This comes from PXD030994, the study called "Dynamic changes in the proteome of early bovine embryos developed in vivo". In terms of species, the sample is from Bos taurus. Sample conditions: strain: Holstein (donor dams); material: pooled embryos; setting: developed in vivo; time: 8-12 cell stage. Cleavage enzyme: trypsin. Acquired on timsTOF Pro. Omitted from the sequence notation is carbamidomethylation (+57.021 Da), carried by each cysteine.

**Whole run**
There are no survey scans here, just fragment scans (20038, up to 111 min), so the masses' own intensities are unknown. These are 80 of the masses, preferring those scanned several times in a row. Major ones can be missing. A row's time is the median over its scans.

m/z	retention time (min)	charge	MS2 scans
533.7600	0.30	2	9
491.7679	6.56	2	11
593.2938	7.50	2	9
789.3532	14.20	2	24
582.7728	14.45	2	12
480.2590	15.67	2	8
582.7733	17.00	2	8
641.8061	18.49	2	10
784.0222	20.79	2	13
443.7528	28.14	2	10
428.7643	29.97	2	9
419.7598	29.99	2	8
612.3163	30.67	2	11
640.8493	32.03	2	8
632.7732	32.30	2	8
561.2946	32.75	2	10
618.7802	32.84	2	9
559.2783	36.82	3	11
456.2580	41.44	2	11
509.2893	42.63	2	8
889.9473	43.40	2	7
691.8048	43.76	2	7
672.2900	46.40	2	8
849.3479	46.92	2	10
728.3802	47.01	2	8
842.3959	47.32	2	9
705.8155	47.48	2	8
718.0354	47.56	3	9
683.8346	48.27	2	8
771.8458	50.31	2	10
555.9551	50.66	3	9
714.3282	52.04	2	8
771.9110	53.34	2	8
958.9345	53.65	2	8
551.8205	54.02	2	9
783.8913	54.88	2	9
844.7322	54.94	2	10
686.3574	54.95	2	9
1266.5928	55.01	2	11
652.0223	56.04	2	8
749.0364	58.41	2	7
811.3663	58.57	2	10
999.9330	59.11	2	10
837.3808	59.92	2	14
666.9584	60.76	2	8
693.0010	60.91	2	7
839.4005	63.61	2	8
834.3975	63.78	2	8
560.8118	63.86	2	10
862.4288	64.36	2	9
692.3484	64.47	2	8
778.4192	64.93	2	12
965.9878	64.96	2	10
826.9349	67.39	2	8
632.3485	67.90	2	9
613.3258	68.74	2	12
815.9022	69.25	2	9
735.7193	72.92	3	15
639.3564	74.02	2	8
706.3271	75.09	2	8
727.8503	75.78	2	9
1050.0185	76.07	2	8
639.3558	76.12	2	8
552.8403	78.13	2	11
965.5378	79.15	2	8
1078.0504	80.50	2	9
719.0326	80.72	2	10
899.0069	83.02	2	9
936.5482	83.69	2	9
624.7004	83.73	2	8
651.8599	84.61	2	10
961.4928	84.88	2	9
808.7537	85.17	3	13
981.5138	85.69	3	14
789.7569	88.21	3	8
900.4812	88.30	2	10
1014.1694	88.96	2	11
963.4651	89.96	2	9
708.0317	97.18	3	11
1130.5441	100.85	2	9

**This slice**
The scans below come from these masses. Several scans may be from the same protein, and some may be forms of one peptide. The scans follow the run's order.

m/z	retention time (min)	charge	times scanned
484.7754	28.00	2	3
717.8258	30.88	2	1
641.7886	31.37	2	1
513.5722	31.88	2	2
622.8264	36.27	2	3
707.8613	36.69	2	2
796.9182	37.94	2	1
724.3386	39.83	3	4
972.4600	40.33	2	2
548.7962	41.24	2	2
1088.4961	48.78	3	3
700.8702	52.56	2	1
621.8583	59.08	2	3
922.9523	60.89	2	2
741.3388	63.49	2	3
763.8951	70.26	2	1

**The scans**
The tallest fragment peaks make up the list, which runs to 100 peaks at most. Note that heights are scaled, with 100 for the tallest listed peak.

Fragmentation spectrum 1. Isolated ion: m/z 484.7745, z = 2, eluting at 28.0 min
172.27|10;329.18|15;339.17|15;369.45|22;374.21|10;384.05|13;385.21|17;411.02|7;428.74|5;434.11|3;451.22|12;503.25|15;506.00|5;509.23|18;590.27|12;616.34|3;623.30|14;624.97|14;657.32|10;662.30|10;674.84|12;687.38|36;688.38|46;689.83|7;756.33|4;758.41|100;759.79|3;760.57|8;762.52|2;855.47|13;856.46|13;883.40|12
Ranking: {"LPAALEQAR": "probable, 90%"}
Protein: Next to BRCA1 gene 1 protein (NBR1, A6QQS9)
What each peak is: 374.21 y3+, 385.21 internal-AALE, 503.25 y4+, 616.34 y5+, 687.38 y6+, 758.41 y7+, 855.47 y8+, 856.46 y8+ iso1

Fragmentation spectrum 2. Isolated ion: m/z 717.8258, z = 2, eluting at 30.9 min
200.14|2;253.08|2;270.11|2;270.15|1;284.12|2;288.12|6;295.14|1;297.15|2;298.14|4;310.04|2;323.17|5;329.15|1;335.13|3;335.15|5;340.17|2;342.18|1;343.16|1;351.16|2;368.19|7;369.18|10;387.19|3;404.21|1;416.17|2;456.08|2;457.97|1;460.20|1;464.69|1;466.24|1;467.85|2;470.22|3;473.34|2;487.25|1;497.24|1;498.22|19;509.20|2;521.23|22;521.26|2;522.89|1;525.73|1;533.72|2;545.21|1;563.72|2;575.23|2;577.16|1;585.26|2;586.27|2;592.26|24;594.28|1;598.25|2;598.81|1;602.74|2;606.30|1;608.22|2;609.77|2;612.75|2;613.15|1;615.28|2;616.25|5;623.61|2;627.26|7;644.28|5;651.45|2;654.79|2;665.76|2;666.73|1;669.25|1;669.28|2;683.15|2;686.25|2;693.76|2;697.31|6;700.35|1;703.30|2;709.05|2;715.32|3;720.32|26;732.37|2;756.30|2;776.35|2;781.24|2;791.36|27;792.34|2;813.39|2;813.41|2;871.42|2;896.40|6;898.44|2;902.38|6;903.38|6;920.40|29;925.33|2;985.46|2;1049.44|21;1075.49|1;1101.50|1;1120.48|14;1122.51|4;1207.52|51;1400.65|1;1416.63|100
Ranking: {"QVSAEEAQAWCR": "secure, 99%"}
Protein: small monomeric GTPase (RAB9A, Q08DW1)
What each peak is: 200.14 a2+, 288.12 internal-SAE, 297.15 b3-H2O+, 298.14 b3-NH3+, 329.15 internal-EAQ, 335.15 y2+, 368.19 b4-H2O+, 369.18 b4-NH3+, 497.24 b5-H2O+, 498.22 b5-NH3+, 521.23 y3+, 575.23 y4-NH3+, 592.26 y4+, 627.26 b6-NH3+, 644.28 b6+, 697.31 b7-H2O+, 703.30 y5-NH3+, 715.32 b7+, 720.32 y5+, 791.36 y6+, 896.40 b9-H2O+, 902.38 y7-H2O+, 903.38 y7-NH3+, 920.40 y7+, 1049.44 y8+, 1120.48 y9+, 1207.52 y10+

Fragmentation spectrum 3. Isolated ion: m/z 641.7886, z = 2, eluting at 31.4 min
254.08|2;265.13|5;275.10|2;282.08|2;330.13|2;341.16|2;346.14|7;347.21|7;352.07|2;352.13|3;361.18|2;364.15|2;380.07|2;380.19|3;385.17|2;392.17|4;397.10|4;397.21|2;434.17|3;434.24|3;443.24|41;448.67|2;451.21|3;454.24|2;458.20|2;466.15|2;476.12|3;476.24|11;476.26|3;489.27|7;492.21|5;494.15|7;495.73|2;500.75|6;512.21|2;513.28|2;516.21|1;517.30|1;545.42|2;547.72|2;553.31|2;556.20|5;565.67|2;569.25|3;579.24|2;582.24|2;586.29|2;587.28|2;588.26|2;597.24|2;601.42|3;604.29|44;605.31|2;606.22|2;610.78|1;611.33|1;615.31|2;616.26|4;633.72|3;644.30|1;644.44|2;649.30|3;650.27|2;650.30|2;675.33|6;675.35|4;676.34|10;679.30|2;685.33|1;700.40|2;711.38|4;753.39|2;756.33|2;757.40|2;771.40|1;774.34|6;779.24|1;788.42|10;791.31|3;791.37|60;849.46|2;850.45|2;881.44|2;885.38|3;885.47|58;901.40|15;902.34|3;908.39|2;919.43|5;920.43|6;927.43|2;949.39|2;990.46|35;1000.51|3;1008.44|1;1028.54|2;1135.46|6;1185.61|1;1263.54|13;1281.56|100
Ranking: {"EYAQWEEATR": "secure, 99%"}
Protein: Gastrin-releasing peptide (GRP, Q863C3)
What each peak is: 275.10 b2-H2O+, 330.13 internal-EEA, 346.14 b3-H2O+, 347.21 y3+, 364.15 b3+, 451.21 y7-H2O++, 476.24 y4+, 492.21 b4+, 495.73 y8++, 516.21 internal-WEEA, 587.28 y5-H2O+, 588.26 y5-NH3+, 774.34 y6-NH3+, 791.37 y6+, 919.43 y7+, 990.46 y8+

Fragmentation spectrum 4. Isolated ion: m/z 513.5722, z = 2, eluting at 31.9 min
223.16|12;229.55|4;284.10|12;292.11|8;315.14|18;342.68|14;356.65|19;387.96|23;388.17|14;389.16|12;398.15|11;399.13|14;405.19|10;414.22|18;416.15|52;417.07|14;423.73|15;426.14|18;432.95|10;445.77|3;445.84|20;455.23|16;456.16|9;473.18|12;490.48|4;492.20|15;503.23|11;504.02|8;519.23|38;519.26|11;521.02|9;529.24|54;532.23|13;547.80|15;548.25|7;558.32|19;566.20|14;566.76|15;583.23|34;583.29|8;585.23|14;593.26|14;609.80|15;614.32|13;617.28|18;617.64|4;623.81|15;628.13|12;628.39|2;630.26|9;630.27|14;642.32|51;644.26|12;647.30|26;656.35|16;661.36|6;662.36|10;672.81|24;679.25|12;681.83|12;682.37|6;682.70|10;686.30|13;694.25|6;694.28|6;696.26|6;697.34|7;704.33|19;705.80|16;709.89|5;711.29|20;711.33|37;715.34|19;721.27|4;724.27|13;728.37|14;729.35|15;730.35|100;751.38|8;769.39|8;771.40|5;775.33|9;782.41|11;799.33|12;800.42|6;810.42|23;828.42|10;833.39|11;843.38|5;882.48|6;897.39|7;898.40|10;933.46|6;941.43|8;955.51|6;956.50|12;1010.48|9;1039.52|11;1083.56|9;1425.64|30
Ranking: unknown

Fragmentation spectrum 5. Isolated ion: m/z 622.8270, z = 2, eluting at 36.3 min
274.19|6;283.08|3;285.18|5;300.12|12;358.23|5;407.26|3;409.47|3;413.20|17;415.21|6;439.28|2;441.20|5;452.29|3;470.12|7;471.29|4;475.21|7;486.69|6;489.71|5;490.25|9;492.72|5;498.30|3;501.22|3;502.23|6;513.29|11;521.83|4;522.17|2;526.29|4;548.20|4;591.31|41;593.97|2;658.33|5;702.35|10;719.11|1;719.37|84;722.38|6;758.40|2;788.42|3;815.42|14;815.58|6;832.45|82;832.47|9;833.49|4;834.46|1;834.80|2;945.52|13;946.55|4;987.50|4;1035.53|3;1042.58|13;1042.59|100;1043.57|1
Ranking: {"SDPLIQTDTVR": "secure, 99%"}
Protein: small monomeric GTPase (RAB9A, Q08DW1)
What each peak is: 274.19 y2+, 300.12 b3+, 413.20 b4+, 452.29 internal-PLIQ, 513.29 y9-NH3++, 526.29 b5+, 591.31 y5+, 702.35 y6-NH3+, 719.37 y6+, 815.42 y7-NH3+, 832.45 y7+, 945.52 y8+, 1042.59 y9+

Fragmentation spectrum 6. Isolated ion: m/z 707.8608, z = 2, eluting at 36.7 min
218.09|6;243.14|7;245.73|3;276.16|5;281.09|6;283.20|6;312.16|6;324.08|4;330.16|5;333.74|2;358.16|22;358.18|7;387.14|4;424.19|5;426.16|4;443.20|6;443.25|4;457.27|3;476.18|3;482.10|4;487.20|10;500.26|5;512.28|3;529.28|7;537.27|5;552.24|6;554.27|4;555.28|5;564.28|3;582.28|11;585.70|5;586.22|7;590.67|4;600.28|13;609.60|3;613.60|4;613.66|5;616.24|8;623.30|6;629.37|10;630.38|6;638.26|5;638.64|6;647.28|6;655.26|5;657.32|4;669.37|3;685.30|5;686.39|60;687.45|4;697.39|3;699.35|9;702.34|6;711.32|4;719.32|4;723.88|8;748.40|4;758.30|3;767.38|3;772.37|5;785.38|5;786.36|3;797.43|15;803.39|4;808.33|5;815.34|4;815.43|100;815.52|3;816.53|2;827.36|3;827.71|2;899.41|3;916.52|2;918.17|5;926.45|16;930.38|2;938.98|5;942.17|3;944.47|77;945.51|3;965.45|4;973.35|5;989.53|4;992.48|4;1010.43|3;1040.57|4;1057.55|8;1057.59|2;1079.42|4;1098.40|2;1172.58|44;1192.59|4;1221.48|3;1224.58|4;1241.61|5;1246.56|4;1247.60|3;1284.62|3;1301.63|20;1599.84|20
Ranking: {"IEDLEEGQQVVR": "secure, 99%"}
Protein: Cytoskeleton-associated protein 5 (CKAP5, A0AAA9T894)
What each peak is: 330.16 a3+, 358.16 b3+, 487.20 internal-EDLE, 529.28 y9++, 582.28 b5-H2O+, 600.28 b5+, 629.37 y5+, 669.37 y6-NH3+, 686.39 y6+, 699.35 precursor-NH3++, 711.32 b6-H2O+, 786.36 b7+, 797.43 y7-H2O+, 815.43 y7+, 926.45 y8-H2O+, 944.47 y8+, 1057.55 y9+, 1172.58 y10+, 1301.63 y11+

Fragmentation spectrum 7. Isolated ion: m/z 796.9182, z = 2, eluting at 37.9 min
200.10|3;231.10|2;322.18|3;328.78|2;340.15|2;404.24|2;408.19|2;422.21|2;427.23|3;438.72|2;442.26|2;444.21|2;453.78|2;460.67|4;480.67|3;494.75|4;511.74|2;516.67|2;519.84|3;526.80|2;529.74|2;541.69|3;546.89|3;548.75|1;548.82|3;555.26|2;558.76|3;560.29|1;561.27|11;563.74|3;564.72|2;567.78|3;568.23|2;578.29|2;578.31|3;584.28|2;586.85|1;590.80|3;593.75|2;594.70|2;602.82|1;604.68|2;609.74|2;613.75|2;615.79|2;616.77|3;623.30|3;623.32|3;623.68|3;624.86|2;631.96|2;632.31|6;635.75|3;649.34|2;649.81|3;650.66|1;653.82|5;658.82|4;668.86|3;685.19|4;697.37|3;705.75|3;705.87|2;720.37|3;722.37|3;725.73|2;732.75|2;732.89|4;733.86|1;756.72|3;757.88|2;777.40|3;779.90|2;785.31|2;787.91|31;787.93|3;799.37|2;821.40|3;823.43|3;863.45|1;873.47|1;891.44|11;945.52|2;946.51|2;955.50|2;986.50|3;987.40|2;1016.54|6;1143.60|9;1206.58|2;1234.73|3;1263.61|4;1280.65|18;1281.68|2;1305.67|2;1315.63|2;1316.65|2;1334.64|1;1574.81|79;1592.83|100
Ranking: {"QALHQAAGNLEEALK": "secure, 99%"}
Protein: Negative regulator of ubiquitin like proteins 1 (NUB1, A0ABI0NXB6)
What each peak is: 200.10 b2+, 322.18 internal-ALH, 442.26 y4-H2O+, 558.76 b11-NH3++, 560.29 b5-H2O+, 561.27 b5-NH3+, 578.31 b5+, 623.30 b12-NH3++, 632.31 b6-NH3+, 649.34 b6+, 658.82 b13-NH3++, 697.37 y13++, 720.37 b7+, 732.89 y14++, 777.40 b8+, 787.91 precursor-H2O++, 863.45 a9+, 873.47 y8+, 891.44 b9+, 986.50 b10-H2O+, 1143.60 y11+, 1263.61 y12-NH3+, 1280.65 y12+, 1315.63 b13-H2O+, 1592.83 precursor+

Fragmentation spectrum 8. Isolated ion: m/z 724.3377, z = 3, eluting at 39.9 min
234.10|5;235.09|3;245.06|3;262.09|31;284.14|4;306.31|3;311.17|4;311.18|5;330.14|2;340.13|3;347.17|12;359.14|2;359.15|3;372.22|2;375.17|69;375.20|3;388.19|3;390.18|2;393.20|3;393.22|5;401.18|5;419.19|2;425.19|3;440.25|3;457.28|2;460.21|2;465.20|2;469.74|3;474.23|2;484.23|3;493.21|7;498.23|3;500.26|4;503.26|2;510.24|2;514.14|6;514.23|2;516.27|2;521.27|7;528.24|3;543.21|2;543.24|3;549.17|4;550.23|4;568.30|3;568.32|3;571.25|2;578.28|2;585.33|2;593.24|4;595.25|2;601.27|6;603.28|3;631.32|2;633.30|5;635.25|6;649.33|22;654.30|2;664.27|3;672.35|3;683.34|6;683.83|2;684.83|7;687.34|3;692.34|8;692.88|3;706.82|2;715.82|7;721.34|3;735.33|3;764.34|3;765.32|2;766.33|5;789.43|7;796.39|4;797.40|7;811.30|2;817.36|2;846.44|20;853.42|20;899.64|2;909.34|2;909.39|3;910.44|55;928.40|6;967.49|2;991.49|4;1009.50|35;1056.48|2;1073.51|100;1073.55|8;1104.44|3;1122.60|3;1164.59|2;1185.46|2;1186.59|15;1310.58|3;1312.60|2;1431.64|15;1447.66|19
Ranking: no peptide assigned
Part of the spectrum fits: M(ox)NIYGGFQQM(ox)VK (2+, m/z 724.34): 262.09 b2+, 375.17 b3+, 393.22 y3+, 853.42 y7+, 910.44 y8+, 1073.51 y9+, 1186.59 y10+

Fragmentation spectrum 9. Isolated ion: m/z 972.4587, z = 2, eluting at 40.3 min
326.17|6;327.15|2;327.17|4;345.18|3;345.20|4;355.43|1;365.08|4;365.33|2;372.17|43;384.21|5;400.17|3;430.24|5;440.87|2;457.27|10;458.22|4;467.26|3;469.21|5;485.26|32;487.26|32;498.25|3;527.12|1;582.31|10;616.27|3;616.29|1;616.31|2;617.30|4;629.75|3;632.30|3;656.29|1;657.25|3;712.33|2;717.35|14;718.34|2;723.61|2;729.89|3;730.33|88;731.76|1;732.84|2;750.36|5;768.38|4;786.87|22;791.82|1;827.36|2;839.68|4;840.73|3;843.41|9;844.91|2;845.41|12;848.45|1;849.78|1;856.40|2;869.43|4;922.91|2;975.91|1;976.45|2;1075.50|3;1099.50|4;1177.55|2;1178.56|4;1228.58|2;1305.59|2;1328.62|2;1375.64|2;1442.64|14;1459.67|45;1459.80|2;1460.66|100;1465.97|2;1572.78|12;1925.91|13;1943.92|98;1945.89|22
Ranking: {"EEILPGETTEQTEGPGTR": "secure, 99%"}
Protein: Next to BRCA1 gene 1 protein (NBR1, A6QQS9)
What each peak is: 372.17 b3+, 430.24 y4+, 467.26 b4-H2O+, 485.26 b4+, 487.26 y5+, 582.31 b5+, 616.31 y6+, 717.35 y7+, 730.33 y14++, 750.36 b7-H2O+, 768.38 b7+, 786.87 y15++, 843.41 y16++, 845.41 y8+, 869.43 b8+, 1075.50 y10+, 1099.50 b10+, 1305.59 y12+, 1328.62 b12+, 1442.64 y14-NH3+, 1459.67 y14+, 1943.92 precursor+

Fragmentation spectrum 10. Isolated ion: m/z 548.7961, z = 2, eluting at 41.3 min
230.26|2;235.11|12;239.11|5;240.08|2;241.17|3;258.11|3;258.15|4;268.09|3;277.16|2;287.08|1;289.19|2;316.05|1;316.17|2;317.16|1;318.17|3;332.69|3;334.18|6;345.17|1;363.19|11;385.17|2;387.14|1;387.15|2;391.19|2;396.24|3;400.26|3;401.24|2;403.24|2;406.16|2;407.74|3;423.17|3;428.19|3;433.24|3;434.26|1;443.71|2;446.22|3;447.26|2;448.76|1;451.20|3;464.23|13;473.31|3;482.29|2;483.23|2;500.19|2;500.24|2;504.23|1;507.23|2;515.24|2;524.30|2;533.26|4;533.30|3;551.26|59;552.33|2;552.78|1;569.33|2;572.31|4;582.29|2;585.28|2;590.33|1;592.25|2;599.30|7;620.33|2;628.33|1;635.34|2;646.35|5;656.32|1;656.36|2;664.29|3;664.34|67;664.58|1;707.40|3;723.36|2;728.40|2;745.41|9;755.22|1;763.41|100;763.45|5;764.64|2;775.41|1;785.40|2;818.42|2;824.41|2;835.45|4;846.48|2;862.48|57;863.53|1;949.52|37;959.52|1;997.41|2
Ranking: {"FSVVISTSEK": "secure, 99%"}
Protein: Inositol polyphosphate 1-phosphatase (INPP1, P21327)
What each peak is: 235.11 b2+, 316.17 b3-H2O+, 334.18 b3+, 345.17 y3-H2O+, 363.19 y3+, 401.24 internal-VIST, 433.24 b4+, 446.22 y4-H2O+, 464.23 y4+, 533.26 y5-H2O+, 551.26 y5+, 664.34 y6+, 745.41 y7-H2O+, 763.41 y7+, 862.48 y8+, 949.52 y9+

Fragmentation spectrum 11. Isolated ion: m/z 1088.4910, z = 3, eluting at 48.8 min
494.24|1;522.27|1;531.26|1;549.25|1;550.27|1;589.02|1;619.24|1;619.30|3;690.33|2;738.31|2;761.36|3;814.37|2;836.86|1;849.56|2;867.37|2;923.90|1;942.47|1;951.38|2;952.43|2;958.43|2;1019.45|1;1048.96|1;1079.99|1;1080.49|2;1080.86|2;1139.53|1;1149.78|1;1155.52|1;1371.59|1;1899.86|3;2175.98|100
Ranking: no peptide assigned

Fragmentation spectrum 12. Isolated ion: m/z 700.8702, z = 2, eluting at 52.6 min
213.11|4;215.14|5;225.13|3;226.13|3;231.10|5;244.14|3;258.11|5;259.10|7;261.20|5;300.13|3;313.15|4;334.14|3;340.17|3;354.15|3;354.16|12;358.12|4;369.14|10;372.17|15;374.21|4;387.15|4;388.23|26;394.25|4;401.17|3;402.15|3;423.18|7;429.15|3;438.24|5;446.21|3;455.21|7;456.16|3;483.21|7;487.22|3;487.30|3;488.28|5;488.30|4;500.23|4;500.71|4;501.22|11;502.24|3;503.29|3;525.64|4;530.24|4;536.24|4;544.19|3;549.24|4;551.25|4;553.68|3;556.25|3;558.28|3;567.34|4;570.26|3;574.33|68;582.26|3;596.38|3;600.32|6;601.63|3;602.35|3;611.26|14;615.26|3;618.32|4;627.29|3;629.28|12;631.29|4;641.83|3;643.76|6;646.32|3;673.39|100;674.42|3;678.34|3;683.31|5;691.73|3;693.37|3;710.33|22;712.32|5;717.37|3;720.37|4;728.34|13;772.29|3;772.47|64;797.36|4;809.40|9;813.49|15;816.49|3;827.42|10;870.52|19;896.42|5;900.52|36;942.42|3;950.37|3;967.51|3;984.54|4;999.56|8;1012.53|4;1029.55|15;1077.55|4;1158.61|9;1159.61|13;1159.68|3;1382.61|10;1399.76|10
Ranking: {"ELEEQVVSVVNR": "secure, 99%"}
Protein: Trafficking protein particle complex subunit 8 (TRAPPC8, A0A3Q1N5L8)
What each peak is: 225.13 b2-H2O+, 258.11 internal-EQ, 354.16 b3-H2O+, 369.14 internal-EEQ-H2O, 372.17 b3+, 387.15 internal-EEQ, 388.23 y3+, 483.21 b4-H2O+, 487.30 y4+, 500.23 internal-LEEQ, 501.22 b4+, 574.33 y5+, 611.26 b5-H2O+, 629.28 b5+, 673.39 y6+, 710.33 b6-H2O+, 728.34 b6+, 772.47 y7+, 809.40 b7-H2O+, 827.42 b7+, 900.52 y8+, 1158.61 y10+, 1159.61 y10+ iso1

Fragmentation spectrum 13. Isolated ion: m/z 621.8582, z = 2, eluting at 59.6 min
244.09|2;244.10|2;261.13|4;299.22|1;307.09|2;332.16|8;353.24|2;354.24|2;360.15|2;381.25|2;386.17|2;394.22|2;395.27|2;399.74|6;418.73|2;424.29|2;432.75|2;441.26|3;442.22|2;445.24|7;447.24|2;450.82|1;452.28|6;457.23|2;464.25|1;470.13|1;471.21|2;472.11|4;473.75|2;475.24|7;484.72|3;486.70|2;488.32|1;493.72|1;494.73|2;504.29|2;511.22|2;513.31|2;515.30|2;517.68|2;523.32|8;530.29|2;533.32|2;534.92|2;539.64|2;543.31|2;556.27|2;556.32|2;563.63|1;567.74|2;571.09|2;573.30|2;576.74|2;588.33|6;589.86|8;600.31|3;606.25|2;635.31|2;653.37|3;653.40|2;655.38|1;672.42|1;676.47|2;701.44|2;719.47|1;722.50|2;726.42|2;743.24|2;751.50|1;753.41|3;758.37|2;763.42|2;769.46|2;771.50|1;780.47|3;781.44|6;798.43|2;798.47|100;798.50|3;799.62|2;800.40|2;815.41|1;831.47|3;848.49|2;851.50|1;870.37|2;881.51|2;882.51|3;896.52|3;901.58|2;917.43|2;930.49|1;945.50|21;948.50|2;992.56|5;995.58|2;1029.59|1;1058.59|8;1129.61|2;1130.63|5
Ranking: {"IALM(ox)PLLQAEK": "secure, 99%"}
Protein: NADH dehydrogenase [ubiquinone] 1 alpha subcomplex subunit 13 (NDUFA13, Q95KV7)
What each peak is: 261.13 internal-LM(ox), 399.74 y7++, 442.22 internal-LQAE, 445.24 b4+, 452.28 internal-PLLQ, 457.23 y4-H2O+, 464.25 y8-H2O++, 475.24 y4+, 523.32 internal-PLLQA, 556.32 y10-H2O++, 588.33 y5+, 589.86 precursor-CH4SO++, 655.38 b6+, 780.47 y7-H2O+, 781.44 y7-NH3+, 798.47 y7+, 896.52 b8+, 945.50 y8+, 1058.59 y9+, 1129.61 y10+

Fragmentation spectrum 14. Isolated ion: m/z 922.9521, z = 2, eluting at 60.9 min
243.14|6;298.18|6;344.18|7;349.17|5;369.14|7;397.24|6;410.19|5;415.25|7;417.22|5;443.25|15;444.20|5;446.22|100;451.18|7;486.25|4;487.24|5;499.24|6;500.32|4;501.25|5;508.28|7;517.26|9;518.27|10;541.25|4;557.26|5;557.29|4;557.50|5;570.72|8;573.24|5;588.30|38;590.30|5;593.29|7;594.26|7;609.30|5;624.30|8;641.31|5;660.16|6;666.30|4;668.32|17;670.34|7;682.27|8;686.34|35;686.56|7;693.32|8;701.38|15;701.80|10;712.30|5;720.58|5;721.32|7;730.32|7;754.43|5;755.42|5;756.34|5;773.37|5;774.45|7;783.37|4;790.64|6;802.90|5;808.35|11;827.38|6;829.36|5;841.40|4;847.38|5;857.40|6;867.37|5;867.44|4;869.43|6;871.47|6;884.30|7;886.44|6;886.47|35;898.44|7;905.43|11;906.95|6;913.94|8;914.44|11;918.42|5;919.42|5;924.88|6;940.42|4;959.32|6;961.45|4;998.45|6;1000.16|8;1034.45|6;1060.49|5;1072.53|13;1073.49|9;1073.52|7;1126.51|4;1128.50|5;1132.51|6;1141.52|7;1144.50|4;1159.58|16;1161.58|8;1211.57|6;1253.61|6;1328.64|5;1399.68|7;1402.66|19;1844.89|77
Ranking: {"IETVNESWNALAAPSDK": "secure, 99%"}
Protein: Cytoplasmic aconitate hydratase (ACO1, Q0VCU1)
What each peak is: 243.14 b2+, 344.18 b3+, 349.17 y3+, 415.25 a4+, 443.25 b4+, 446.22 y4+, 499.24 y5-H2O+, 517.26 y5+, 557.29 b5+, 588.30 y6+, 668.32 b6-H2O+, 686.34 b6+, 693.32 y13-NH3++, 701.38 y7+, 756.34 b7-NH3+, 773.37 b7+, 857.40 y16-H2O++, 869.43 y9-NH3+, 886.47 y9+, 913.94 precursor-H2O++, 914.44 precursor-NH3++, 1072.53 y10+, 1073.49 b9+, 1126.51 b10-H2O+, 1159.58 y11+, 1328.64 b12+, 1399.68 b13+, 1402.66 y13+

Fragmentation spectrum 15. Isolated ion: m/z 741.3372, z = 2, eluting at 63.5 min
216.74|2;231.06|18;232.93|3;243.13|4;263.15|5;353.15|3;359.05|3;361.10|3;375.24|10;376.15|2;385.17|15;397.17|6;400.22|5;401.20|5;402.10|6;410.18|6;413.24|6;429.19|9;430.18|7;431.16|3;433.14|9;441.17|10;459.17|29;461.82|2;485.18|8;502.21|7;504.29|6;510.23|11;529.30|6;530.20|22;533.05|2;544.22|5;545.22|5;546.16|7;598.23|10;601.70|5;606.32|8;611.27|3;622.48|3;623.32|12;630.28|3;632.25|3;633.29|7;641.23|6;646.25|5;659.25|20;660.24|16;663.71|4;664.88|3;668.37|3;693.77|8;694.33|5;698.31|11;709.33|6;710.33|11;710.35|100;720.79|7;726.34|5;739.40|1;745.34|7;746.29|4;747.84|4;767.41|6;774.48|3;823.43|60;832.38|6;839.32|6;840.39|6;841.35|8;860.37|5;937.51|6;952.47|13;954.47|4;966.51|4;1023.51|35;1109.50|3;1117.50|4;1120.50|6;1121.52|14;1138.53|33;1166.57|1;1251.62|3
Ranking: {"DDIDAEISIYDGR": "secure, 99%"}
Protein: Calmegin (CLGN, Q3SYT6)
What each peak is: 231.06 b2+, 243.13 internal-EI, 401.20 internal-AEIS, 441.17 b4-H2O+, 459.17 b4+, 510.23 y4+, 530.20 b5+, 623.32 y5+, 641.23 b6-H2O+, 659.25 b6+, 710.35 y6+, 823.43 y7+, 841.35 b8-H2O+, 952.47 y8+, 1023.51 y9+, 1117.50 b10-H2O+, 1121.52 y10-NH3+, 1138.53 y10+, 1251.62 y11+

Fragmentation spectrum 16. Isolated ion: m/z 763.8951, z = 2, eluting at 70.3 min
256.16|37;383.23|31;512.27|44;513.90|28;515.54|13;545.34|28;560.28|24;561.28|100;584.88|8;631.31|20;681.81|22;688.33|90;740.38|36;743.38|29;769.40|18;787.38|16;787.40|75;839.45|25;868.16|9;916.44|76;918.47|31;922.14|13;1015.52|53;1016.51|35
Ranking: {"(ac)-AAVVEVEVGAGAAGER": "probable, 90%"}
Protein: Ring finger protein 121 (RNF121, F1MM46)
What each peak is: 256.16 a3+, 383.23 b4+, 512.27 b5+, 560.28 y6+, 631.31 y7+, 688.33 y8+, 740.38 b7+, 769.40 y9-H2O+, 787.40 y9+, 839.45 b8+, 916.44 y10+, 1015.52 y11+

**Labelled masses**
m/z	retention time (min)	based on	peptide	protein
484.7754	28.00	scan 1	LPAALEQAR	NBR1
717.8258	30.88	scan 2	QVSAEEAQAWCR	RAB9A
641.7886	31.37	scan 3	EYAQWEEATR	GRP
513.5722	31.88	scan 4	no label	-
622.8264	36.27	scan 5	SDPLIQTDTVR	RAB9A
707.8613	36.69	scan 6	IEDLEEGQQVVR	CKAP5
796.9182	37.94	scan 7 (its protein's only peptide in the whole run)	QALHQAAGNLEEALK	NUB1 (rests on one peptide)
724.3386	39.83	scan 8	no label	-
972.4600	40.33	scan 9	EEILPGETTEQTEGPGTR	NBR1
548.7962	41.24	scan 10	FSVVISTSEK	INPP1
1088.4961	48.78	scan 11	no label	-
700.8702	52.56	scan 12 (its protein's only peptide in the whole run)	ELEEQVVSVVNR	TRAPPC8 (rests on one peptide)
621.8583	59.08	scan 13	IALM(ox)PLLQAEK	NDUFA13
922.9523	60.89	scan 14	IETVNESWNALAAPSDK	ACO1
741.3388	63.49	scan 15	DDIDAEISIYDGR	CLGN
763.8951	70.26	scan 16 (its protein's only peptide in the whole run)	(ac)-AAVVEVEVGAGAAGER	RNF121 (rests on one peptide)

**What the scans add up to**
- Scans 1 and 9: 2 peptides of Next to BRCA1 gene 1 protein (NBR1, A6QQS9). These scans cover residues 280-288 and 515-532 of its 986 residues.
- Scans 2 and 5: 2 peptides of small monomeric GTPase (RAB9A, Q08DW1). These scans cover residues 132-143 and 179-189 of its 203 residues.